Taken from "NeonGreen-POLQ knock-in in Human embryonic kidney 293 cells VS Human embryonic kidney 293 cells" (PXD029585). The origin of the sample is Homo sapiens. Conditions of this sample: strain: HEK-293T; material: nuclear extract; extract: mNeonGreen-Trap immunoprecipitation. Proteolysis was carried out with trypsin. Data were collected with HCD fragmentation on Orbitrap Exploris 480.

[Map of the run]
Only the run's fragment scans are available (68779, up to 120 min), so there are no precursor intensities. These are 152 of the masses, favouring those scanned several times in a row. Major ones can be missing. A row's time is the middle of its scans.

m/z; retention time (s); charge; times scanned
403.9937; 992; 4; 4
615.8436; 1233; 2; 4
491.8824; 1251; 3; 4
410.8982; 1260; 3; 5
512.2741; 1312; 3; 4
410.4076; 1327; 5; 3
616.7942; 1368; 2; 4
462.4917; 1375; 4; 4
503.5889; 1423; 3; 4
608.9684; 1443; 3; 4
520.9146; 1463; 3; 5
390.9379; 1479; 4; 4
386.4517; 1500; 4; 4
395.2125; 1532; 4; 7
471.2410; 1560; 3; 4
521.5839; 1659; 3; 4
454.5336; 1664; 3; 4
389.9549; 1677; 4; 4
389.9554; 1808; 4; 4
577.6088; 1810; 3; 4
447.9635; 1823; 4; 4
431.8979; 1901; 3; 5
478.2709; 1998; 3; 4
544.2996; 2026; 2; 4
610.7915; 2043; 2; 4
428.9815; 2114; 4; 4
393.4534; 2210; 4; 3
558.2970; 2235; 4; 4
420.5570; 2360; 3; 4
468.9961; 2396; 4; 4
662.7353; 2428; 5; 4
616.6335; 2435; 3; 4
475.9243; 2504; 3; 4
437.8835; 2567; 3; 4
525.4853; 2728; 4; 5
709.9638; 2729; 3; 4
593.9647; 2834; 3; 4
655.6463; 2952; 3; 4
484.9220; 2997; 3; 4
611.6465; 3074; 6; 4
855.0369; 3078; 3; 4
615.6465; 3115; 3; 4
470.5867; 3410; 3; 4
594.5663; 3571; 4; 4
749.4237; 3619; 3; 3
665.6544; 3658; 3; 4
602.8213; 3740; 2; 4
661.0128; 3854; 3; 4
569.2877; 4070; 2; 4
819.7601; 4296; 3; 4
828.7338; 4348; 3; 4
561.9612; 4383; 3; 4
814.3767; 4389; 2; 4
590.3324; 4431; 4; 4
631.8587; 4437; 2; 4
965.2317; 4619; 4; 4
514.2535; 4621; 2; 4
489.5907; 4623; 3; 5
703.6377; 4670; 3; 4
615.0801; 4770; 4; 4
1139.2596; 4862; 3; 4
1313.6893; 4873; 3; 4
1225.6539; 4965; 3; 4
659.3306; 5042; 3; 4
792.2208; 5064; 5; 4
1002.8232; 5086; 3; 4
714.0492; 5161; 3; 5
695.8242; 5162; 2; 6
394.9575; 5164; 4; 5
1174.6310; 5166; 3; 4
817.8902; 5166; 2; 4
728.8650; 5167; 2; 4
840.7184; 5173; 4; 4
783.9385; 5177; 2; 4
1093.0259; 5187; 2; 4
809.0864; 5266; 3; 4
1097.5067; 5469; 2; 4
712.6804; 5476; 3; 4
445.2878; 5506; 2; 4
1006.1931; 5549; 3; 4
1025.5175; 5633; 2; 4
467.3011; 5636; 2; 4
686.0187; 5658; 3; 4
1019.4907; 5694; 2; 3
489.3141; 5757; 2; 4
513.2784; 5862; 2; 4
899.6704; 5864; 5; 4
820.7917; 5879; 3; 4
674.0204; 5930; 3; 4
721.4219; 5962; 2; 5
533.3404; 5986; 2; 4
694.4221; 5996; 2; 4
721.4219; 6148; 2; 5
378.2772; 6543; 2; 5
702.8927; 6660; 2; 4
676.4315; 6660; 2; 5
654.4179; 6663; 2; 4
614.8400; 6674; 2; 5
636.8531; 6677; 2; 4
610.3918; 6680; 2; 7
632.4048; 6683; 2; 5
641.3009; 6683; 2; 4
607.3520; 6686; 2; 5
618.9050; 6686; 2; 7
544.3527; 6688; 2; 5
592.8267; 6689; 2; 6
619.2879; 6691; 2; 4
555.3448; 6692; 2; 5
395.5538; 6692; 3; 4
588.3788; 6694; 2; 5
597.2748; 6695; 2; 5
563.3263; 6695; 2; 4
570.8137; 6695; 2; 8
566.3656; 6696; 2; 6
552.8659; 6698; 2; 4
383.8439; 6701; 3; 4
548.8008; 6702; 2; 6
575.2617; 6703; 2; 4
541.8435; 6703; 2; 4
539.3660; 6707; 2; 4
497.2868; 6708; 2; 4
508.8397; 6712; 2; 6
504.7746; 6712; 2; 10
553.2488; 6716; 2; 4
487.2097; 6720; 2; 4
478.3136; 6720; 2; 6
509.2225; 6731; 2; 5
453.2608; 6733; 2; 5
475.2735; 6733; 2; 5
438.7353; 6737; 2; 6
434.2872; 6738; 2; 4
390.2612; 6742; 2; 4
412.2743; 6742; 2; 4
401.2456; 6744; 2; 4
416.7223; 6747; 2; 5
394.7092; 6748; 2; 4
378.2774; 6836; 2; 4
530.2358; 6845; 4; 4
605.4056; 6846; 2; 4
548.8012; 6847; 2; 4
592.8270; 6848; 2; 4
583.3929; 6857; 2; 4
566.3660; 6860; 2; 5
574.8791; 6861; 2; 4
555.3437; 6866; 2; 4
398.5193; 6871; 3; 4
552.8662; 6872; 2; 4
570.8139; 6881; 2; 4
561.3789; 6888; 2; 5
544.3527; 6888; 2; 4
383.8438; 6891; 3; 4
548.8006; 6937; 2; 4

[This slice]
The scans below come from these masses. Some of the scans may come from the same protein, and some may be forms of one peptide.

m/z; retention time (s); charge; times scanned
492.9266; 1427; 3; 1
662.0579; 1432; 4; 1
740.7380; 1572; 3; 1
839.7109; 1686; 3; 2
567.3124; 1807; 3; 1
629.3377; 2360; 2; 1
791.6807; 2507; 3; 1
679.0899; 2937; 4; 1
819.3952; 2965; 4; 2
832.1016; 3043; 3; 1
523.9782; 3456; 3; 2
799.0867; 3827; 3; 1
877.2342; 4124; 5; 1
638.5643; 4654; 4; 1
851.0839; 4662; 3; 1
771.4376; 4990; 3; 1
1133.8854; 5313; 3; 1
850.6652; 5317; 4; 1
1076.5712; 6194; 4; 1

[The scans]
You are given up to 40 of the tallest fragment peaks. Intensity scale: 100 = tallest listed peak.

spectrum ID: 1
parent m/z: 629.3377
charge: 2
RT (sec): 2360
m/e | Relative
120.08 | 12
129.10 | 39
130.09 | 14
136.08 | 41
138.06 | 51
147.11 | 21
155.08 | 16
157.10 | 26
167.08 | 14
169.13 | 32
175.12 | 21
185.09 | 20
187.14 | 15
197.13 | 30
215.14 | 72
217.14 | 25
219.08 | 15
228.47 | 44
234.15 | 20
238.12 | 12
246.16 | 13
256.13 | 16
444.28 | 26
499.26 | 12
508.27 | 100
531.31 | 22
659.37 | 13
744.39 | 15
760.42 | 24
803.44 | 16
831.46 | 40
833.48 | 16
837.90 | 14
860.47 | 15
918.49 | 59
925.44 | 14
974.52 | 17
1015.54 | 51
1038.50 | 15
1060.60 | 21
Candidate sequences:
1. EIPSATQSPISK | almost certain
Peak assignments:
129.10: y1-18
130.09: y1-17
147.11: y1
157.10: internal PS-28
167.08: internal PS-18
185.09: internal PS
215.14: a2
234.15: y2
238.12: internal PSA-18
256.13: internal PSA
444.28: y4
499.26: y10-18^2
508.27: y10^2
531.31: y5
659.37: y6
760.42: y7
831.46: y8
918.49: y9
1015.54: y10

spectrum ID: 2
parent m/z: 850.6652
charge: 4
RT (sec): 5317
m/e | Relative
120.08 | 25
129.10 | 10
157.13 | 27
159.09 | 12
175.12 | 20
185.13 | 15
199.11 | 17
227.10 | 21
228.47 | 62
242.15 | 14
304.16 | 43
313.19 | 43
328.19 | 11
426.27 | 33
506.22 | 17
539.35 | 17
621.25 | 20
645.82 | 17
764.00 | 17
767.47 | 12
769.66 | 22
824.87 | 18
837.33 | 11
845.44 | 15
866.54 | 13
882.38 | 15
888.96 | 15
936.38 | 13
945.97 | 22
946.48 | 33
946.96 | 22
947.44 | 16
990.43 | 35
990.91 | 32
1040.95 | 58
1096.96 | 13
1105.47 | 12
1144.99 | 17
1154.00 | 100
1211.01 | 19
Candidate sequences:
1. ALQLILDVLNPETSEDENDRVVVTDDSDER | almost certain
Peak assignments:
157.13: a2
175.12: y1
185.13: b2
199.11: internal PE-28
227.10: internal PE
242.15: internal LQ
304.16: y2
313.19: b3
328.19: internal LDV
426.27: b4
506.22: y4
539.35: b5
621.25: y5
645.82: y11^2
767.47: b7
769.66: y20^3
824.87: y14^2
837.33: y7
866.54: b8
882.38: y15^2
936.38: y8
990.43: y17^2
1040.95: y18^2
1096.96: y19-17^2
1105.47: y19^2
1144.99: y20-18^2
1154.00: y20^2
1211.01: y21^2

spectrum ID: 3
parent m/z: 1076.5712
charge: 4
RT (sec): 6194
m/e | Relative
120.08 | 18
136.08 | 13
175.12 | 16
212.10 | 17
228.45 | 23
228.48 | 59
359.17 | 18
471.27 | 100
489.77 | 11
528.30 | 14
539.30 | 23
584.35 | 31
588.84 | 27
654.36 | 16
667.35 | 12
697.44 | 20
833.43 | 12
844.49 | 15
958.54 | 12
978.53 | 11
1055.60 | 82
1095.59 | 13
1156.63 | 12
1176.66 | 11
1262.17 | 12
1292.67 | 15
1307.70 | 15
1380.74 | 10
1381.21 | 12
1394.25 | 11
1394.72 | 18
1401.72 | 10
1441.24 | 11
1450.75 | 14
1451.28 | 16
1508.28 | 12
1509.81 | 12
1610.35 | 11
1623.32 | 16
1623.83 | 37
Candidate sequences:
1. VDRAPQPTLVVMLEDIASPRPPAEGFIDETPNFIIPAQR as its M+3 isotope | highly likely
Peak assignments:
120.08: Imm-F
175.12: y1
212.10: internal PN
359.17: internal PNF
471.27: y4
489.77: b9^2
528.30: y9^2
539.30: b5
584.35: y5
588.84: b11^2
654.36: b12^2
667.35: b6
697.44: y6
844.49: y7
958.54: y8
978.53: b9
1055.60: y9
1156.63: y10
1176.66: b11
1262.17: y23^2
1307.70: b12
1394.25: b26^2
1450.75: b27^2
1508.28: b28^2
1623.32: b30^2
1623.83: b30^2 isotope

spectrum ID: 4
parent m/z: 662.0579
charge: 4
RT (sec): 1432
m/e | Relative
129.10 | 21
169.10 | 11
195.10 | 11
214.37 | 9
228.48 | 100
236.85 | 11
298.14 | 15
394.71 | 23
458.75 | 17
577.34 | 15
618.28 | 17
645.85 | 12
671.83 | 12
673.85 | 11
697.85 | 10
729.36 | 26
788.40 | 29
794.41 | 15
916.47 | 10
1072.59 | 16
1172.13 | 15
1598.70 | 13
Candidate sequences:
1. KSEDGTPAEDGTPAATGGSQPPSM[Oxidation]GRK | about even
Peak assignments:
129.10: y1-18
298.14: internal PAE
394.71: y7^2
618.28: b6
671.83: y14-18^2
729.36: y15^2
788.40: y7
916.47: y8

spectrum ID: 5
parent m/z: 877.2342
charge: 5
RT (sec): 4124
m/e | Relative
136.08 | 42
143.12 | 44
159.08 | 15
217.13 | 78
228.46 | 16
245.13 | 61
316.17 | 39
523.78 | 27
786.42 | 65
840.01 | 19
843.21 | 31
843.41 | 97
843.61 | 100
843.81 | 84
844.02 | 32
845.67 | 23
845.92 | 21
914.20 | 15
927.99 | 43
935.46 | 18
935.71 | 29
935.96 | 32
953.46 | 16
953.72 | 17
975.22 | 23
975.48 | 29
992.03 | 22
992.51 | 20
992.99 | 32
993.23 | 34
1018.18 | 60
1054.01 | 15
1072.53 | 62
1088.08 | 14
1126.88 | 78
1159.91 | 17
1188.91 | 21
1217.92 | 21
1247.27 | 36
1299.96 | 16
Candidate sequences:
1. GIPFASASSSVYYGSYSRPYGSDKPWPSLLDKEREESLR | highly likely
Peak assignments:
136.08: Imm-Y
143.12: a2
159.08: internal AS
217.13: internal PF-28
245.13: internal PF
316.17: internal PFA
523.78: y8^2
786.42: y13^2
843.21: y37^5
843.41: y37^5 isotope
843.61: y37^5 2nd isotope
843.81: y37^5 3rd isotope
927.99: y15^2
992.03: y16^2
1018.18: y26^3
1072.53: y27^3
1126.88: y28^3
1159.91: y29^3
1188.91: y30^3
1217.92: y31^3

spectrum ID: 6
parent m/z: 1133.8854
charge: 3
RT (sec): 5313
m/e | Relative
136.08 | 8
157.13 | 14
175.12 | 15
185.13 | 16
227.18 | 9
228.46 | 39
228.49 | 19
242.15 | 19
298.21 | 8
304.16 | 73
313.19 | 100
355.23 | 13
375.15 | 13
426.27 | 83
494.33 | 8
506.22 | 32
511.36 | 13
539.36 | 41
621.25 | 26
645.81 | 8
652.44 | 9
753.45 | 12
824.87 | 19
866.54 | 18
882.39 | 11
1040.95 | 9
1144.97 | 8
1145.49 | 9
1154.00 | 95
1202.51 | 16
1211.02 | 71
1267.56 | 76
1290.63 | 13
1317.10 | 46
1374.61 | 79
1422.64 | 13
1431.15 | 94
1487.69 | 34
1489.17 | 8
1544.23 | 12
The same neutral mass as scan 2, in a different charge state and at about the same time. Shared peaks include that scan's y2, y4, y5, y14^2, y15^2, y18^2, y20^2 and y21^2.
Candidate sequences:
1. ALQLILDVLNPETSEDENDRVVVTDDSDER | almost certain
Peak assignments:
157.13: a2
175.12: y1
185.13: b2
227.18: internal LI
242.15: internal LQ
298.21: internal VVV
304.16: y2
313.19: b3
355.23: internal LQL
426.27: b4
506.22: y4
511.36: a5
539.36: b5
621.25: y5
652.44: b6
824.87: y14^2
866.54: b8
882.39: y15^2
1040.95: y18^2
1145.49: y20-17^2
1154.00: y20^2
1202.51: y21-17^2
1211.02: y21^2
1267.56: y22^2
1290.63: y11
1317.10: y23^2
1374.61: y24^2
1422.64: y25-17^2
1431.15: y25^2
1487.69: y26^2
1544.23: y27^2

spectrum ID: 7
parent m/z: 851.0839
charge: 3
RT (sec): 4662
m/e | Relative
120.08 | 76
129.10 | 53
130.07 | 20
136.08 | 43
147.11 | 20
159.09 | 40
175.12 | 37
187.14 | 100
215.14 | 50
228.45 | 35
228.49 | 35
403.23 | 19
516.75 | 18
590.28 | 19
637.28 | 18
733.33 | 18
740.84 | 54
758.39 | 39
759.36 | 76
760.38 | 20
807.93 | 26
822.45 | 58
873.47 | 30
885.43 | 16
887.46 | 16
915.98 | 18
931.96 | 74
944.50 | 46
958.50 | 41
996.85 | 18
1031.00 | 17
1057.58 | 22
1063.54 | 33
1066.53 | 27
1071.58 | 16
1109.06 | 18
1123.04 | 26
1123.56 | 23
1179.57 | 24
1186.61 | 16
Candidate sequences:
1. HSREFLDFFWDIAKPEQETR | highly likely
Peak assignments:
120.08: Imm-F
159.09: Imm-W
175.12: y1
516.75: b8^2
590.28: b9^2
740.84: b11^2
759.36: y6
760.38: y12^2
885.43: b7
887.46: y7
958.50: y8
1071.58: y9
1179.57: b9
1186.61: y10

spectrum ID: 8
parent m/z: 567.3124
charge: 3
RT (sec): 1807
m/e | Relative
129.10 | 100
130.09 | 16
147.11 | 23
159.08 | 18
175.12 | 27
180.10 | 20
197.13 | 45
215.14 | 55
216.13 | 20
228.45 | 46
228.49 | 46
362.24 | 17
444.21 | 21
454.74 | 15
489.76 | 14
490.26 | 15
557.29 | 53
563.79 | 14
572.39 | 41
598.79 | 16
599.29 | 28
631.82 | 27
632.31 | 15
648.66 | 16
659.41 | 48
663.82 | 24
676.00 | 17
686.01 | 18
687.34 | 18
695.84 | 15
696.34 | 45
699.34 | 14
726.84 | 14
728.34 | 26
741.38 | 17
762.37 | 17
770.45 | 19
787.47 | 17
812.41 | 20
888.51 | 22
Candidate sequences:
1. DAKEIPSATQSPISKK | almost certain
Peak assignments:
129.10: y1-18
130.09: y1-17
147.11: y1
159.08: a2
362.24: y3
444.21: b4
557.29: b5
659.41: y6
741.38: b7
770.45: y7-17
787.47: y7
812.41: b8
888.51: y8

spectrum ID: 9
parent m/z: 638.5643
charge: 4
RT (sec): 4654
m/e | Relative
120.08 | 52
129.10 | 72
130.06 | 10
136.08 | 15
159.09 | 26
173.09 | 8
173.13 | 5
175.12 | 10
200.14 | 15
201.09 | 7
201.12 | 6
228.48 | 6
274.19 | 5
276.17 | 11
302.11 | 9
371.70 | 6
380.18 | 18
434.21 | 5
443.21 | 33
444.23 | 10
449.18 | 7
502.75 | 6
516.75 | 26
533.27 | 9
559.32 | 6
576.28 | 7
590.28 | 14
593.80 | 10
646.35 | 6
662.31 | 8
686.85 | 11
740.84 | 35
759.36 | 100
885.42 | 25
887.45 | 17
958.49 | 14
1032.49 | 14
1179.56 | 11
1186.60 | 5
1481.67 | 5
The same neutral mass as scan 7, in a different charge state and at about the same time. Recurring here: scan 7's b9, b9^2, b11^2, y1, y6, y7, y8 and y10.
Candidate sequences:
1. HSREFLDFFWDIAKPEQETR | almost certain
Peak assignments:
120.08: Imm-F
159.09: Imm-W
175.12: y1
200.14: internal AK
276.17: y2
302.11: internal WD
380.18: y6^2
434.21: b7-18^2
443.21: b7^2
444.23: y7^2
449.18: internal FWD
516.75: b8^2
533.27: y4
590.28: b9^2
593.80: y10^2
662.31: y5
686.85: y11^2
740.84: b11^2
759.36: y6
885.42: b7
887.45: y7
958.49: y8
1032.49: b8
1179.56: b9
1186.60: y10

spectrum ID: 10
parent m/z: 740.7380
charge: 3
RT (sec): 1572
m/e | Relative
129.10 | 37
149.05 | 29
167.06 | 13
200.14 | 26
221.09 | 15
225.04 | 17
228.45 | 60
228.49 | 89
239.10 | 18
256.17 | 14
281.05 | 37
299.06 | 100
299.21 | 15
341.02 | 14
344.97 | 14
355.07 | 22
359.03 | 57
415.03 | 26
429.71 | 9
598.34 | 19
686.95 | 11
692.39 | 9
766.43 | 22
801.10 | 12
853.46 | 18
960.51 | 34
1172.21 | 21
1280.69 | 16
Candidate sequences:
1. AKVPAQANGTPTTKSPAPGAPTR as its M+2 isotope | highly likely
Peak assignments:
200.14: b2
299.21: b3
598.34: y6
766.43: y8
853.46: y9
960.51: y20^2
1280.69: y13

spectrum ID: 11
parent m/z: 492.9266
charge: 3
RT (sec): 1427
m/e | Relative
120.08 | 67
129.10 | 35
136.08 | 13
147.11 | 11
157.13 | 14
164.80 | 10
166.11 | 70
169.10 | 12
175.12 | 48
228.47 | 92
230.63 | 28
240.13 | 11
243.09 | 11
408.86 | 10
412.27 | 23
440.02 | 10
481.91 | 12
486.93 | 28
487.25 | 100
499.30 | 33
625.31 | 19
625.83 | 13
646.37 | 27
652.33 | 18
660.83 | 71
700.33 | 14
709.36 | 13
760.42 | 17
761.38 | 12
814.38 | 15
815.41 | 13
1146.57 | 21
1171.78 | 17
Candidate sequences:
1. RALASFNQEERR | almost certain
Peak assignments:
120.08: Imm-F
166.11: y2^2
175.12: y1
230.63: y3^2
412.27: b4
486.93: parent-18^3
487.25: parent-17^3
499.30: b5
625.31: y10^2
646.37: b6
652.33: y11-17^2
660.83: y11^2
700.33: y5-17
760.42: b7
814.38: y6-17

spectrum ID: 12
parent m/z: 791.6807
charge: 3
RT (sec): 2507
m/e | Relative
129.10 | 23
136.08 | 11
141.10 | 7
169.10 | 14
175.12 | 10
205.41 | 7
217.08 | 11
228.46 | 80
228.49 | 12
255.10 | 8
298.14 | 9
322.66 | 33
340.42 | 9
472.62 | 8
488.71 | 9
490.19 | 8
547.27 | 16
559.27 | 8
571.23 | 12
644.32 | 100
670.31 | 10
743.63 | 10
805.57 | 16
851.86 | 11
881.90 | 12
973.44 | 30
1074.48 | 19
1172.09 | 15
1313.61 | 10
Candidate sequences:
1. SEDGTPAEDGTPAATGGSQPPSMGR | highly likely
Peak assignments:
141.10: internal PA-28
169.10: internal PA
175.12: y1
217.08: b2
298.14: internal PAE
322.66: y6^2
490.19: b5
547.27: y5
644.32: y6
973.44: y10
1074.48: y11
1313.61: y14

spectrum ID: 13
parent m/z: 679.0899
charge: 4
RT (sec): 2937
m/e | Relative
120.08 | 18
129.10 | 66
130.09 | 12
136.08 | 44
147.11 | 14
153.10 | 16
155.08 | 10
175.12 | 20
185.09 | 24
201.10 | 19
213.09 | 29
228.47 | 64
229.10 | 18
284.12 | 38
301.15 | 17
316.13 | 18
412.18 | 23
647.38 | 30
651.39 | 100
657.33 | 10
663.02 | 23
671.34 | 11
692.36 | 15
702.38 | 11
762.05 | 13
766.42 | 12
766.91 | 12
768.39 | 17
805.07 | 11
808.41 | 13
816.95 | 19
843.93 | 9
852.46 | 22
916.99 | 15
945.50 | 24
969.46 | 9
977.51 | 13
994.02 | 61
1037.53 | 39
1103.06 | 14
Candidate sequences:
1. DPAQPMSPGEATQSGARPADRYGLLK | almost certain
Peak assignments:
129.10: y1-18
130.09: y1-17
136.08: Imm-Y
147.11: y1
155.08: internal PG
185.09: a2
201.10: internal PM-28
213.09: b2
229.10: internal PM
284.12: b3
301.15: internal ATQ
316.13: internal PMS
412.18: b4
663.02: y19^3
702.38: y13^2
766.42: y14^2
816.95: y15^2
852.46: y16^2
916.99: y17^2
945.50: y18^2
994.02: y19^2
1037.53: y20^2
1103.06: y21^2

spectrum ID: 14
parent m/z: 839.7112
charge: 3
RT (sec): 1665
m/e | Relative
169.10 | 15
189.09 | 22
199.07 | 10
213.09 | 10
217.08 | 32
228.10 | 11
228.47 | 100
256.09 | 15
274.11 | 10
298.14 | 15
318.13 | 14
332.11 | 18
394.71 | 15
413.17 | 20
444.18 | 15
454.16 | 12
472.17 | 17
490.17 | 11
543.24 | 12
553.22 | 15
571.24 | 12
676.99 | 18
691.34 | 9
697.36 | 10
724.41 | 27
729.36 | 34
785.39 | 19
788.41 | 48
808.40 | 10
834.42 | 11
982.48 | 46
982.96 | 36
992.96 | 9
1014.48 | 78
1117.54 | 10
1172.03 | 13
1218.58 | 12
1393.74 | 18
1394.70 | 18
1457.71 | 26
Compared with scan 12, the neutral mass is about 144.09 Da heavier. Recurring here: that scan's b2 and b5. Moved by the same mass, divided by the ion's charge: scan 12's y5 to 691.34 (y6 here), y6 to 788.41 (y7 here), y6^2 to 394.71 (y7^2 here), y10 to 1117.54 (y11 here), y11 to 1218.58 (y12 here).
Candidate sequences:
1. SEDGTPAEDGTPAATGGSQPPSM[Oxidation]GRK | highly likely
Peak assignments:
169.10: internal PA
189.09: a2
199.07: b2-18
217.08: b2
256.09: internal DGT-18
274.11: internal DGT
298.14: internal PAE
332.11: b3
394.71: y7^2
413.17: internal PAED
472.17: b5-18
490.17: b5
571.24: internal PAEDGT
691.34: y6
724.41: y7-64
729.36: y15^2
788.41: y7
808.40: y17^2
1014.48: y21^2
1117.54: y11
1218.58: y12
1457.71: y15

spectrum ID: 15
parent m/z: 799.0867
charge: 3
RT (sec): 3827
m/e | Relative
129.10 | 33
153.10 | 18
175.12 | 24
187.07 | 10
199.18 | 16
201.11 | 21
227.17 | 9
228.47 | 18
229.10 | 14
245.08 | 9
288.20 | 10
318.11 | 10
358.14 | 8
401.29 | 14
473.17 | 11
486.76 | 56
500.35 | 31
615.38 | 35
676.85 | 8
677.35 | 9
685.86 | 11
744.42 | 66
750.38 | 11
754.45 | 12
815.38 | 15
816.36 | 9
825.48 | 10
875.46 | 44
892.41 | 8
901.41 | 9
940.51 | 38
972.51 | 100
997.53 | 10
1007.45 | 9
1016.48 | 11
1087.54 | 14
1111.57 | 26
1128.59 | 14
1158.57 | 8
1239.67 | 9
Candidate sequences:
1. ASSAPSQ[Deamidated]GKERRPDSPTRPTLR | less likely
2. ASSAPSQGKERR[Deamidated]PDSPTRPTLR | less likely
3. ASSAPSQGKER[Deamidated]RPDSPTRPTLR | less likely
4. ASSAPSQGKERRPDSPTR[Deamidated]PTLR | less likely
Peak assignments, taking the likeliest candidate:
175.12: y1
288.20: y2
677.35: b13^2
815.38: b9

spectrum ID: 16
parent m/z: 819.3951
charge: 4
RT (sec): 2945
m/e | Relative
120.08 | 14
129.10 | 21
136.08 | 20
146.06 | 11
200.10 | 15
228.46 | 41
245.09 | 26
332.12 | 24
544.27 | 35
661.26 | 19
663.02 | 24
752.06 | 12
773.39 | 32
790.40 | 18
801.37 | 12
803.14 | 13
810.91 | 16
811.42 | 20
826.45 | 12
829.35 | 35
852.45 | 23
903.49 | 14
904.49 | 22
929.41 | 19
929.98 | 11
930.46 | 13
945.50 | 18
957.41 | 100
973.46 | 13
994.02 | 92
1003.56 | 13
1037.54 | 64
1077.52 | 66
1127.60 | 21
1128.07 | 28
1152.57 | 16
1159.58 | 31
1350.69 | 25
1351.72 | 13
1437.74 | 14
Compared with scan 13, this peptide measures about 561.22 Da heavier. The peaks in common include that scan's y16^2, y18^2, y19^2, y19^3 and y20^2.
Candidate sequences:
1. [Acetyl]-MESRDPAQPM[Oxidation]SPGEATQSGARPADRYGLLK | about even
Peak assignments:
129.10: y1-18
136.08: Imm-Y
146.06: a1
200.10: internal AQ
245.09: internal PM[Oxidation]
332.12: internal PM[Oxidation]S
661.26: b5
663.02: y19^3
773.39: y22^3
829.35: b7
852.45: y16^2
929.41: a8
945.50: y18^2
957.41: b8
994.02: y19^2
1037.54: y20^2
1159.58: y22^2

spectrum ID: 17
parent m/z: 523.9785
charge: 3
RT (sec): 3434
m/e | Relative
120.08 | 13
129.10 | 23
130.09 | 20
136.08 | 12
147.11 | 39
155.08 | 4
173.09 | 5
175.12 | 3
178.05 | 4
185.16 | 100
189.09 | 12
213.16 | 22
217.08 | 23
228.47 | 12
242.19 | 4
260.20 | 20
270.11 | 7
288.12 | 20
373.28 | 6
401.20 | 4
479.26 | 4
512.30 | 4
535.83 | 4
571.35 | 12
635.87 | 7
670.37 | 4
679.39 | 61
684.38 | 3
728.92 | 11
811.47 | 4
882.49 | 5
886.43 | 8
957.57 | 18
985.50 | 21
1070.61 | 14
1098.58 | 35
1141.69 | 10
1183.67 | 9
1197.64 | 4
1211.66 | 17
Candidate sequences: no reliable match

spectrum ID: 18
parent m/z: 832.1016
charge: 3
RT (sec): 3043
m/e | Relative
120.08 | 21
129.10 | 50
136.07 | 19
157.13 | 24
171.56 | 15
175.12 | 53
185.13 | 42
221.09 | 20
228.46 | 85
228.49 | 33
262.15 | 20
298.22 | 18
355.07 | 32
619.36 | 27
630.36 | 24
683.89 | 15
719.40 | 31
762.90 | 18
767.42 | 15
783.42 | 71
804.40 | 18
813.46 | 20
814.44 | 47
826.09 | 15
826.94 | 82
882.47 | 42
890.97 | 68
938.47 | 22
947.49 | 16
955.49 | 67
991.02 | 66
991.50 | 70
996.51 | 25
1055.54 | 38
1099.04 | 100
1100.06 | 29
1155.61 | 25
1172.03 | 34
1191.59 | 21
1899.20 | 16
Candidate sequences:
1. IAISEAEQSGAAEGTASVSPRPPIR | almost certain
Peak assignments:
157.13: a2
175.12: y1
185.13: b2
298.22: b3
619.36: y12^2
683.89: y13^2
719.40: y14^2
783.42: y16^2
826.09: parent-18^3
826.94: y17^2
882.47: y18-17^2
890.97: y18^2
955.49: y19^2
991.02: y20^2
1055.54: b22^2
1099.04: y22^2
1155.61: y23^2

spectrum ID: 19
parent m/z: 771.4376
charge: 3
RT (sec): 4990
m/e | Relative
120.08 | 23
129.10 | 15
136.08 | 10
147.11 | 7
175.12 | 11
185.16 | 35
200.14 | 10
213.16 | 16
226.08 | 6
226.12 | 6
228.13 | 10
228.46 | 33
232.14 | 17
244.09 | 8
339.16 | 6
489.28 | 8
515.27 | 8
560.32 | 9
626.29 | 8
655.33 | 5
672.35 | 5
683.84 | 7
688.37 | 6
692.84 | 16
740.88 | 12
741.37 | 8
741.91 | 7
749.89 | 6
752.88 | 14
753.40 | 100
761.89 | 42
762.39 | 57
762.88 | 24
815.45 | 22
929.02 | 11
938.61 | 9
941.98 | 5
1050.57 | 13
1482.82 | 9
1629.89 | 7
Candidate sequences:
1. LVGSVNLFSDENVPRLVNVLK | highly likely
Peak assignments:
120.08: Imm-F
129.10: y1-18
147.11: y1
185.16: a2
213.16: b2
741.91: y13^2
815.45: y14^2
929.02: y16^2
938.61: y8
1050.57: y19^2
1482.82: y13
1629.89: y14

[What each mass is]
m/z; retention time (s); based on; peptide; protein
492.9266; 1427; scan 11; RALASFNQEERR; NKAP (or a close relative)
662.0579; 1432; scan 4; KSEDGTPAEDGTPAATGGSQPPSM[Oxidation]GRK (uncertain); MYBBP1A, if the peptide is right
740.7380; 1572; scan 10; AKVPAQANGTPTTKSPAPGAPTR as its M+2 isotope; MYBBP1A
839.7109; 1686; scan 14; SEDGTPAEDGTPAATGGSQPPSM[Oxidation]GRK; MYBBP1A
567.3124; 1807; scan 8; DAKEIPSATQSPISKK; MYBBP1A
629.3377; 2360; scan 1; EIPSATQSPISK; MYBBP1A
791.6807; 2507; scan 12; SEDGTPAEDGTPAATGGSQPPSMGR; MYBBP1A
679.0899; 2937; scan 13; DPAQPMSPGEATQSGARPADRYGLLK; MYBBP1A
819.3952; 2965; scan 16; [Acetyl]-MESRDPAQPM[Oxidation]SPGEATQSGARPADRYGLLK (uncertain); MYBBP1A, if the peptide is right
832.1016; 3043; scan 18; IAISEAEQSGAAEGTASVSPRPPIR; PRR14
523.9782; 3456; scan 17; unknown; -
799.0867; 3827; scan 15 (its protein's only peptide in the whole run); ASSAPSQ[Deamidated]GKERRPDSPTRPTLR (only a guess); MICAL3, if the peptide is right (rests on one peptide)
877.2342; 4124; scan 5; GIPFASASSSVYYGSYSRPYGSDKPWPSLLDKEREESLR; NKAP
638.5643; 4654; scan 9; HSREFLDFFWDIAKPEQETR; MYBBP1A
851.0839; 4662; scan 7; HSREFLDFFWDIAKPEQETR; MYBBP1A
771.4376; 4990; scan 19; LVGSVNLFSDENVPRLVNVLK; MYBBP1A
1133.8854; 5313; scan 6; ALQLILDVLNPETSEDENDRVVVTDDSDER; MYBBP1A
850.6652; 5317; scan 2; ALQLILDVLNPETSEDENDRVVVTDDSDER; MYBBP1A
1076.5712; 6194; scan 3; VDRAPQPTLVVMLEDIASPRPPAEGFIDETPNFIIPAQR as its M+3 isotope; PRR14

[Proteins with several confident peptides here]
- Scans 1, 2, 6, 7, 8, 9, 10, 12, 13, 14 and 19: 9 peptides of Myb-binding protein 1A (MYBBP1A, Q9BQG0). These scans cover residues 5-50, 232-252, 685-714, 1153-1168, 1186-1211 and 1218-1240 of its 1328 residues. Scans 4 and 16 may belong here too.
- Scans 3 and 18: 2 peptides of Proline-rich protein 14 (PRR14, Q9BWN1). These scans cover residues 145-183 and 286-310 of its 585 residues.
- Scans 5 and 11: 2 peptides of NF-kappa-B-activating protein (NKAP, Q8N5F7). These scans cover residues 89-127 and 380-391 of its 415 residues. 1 of the peptides could also come from a close relative.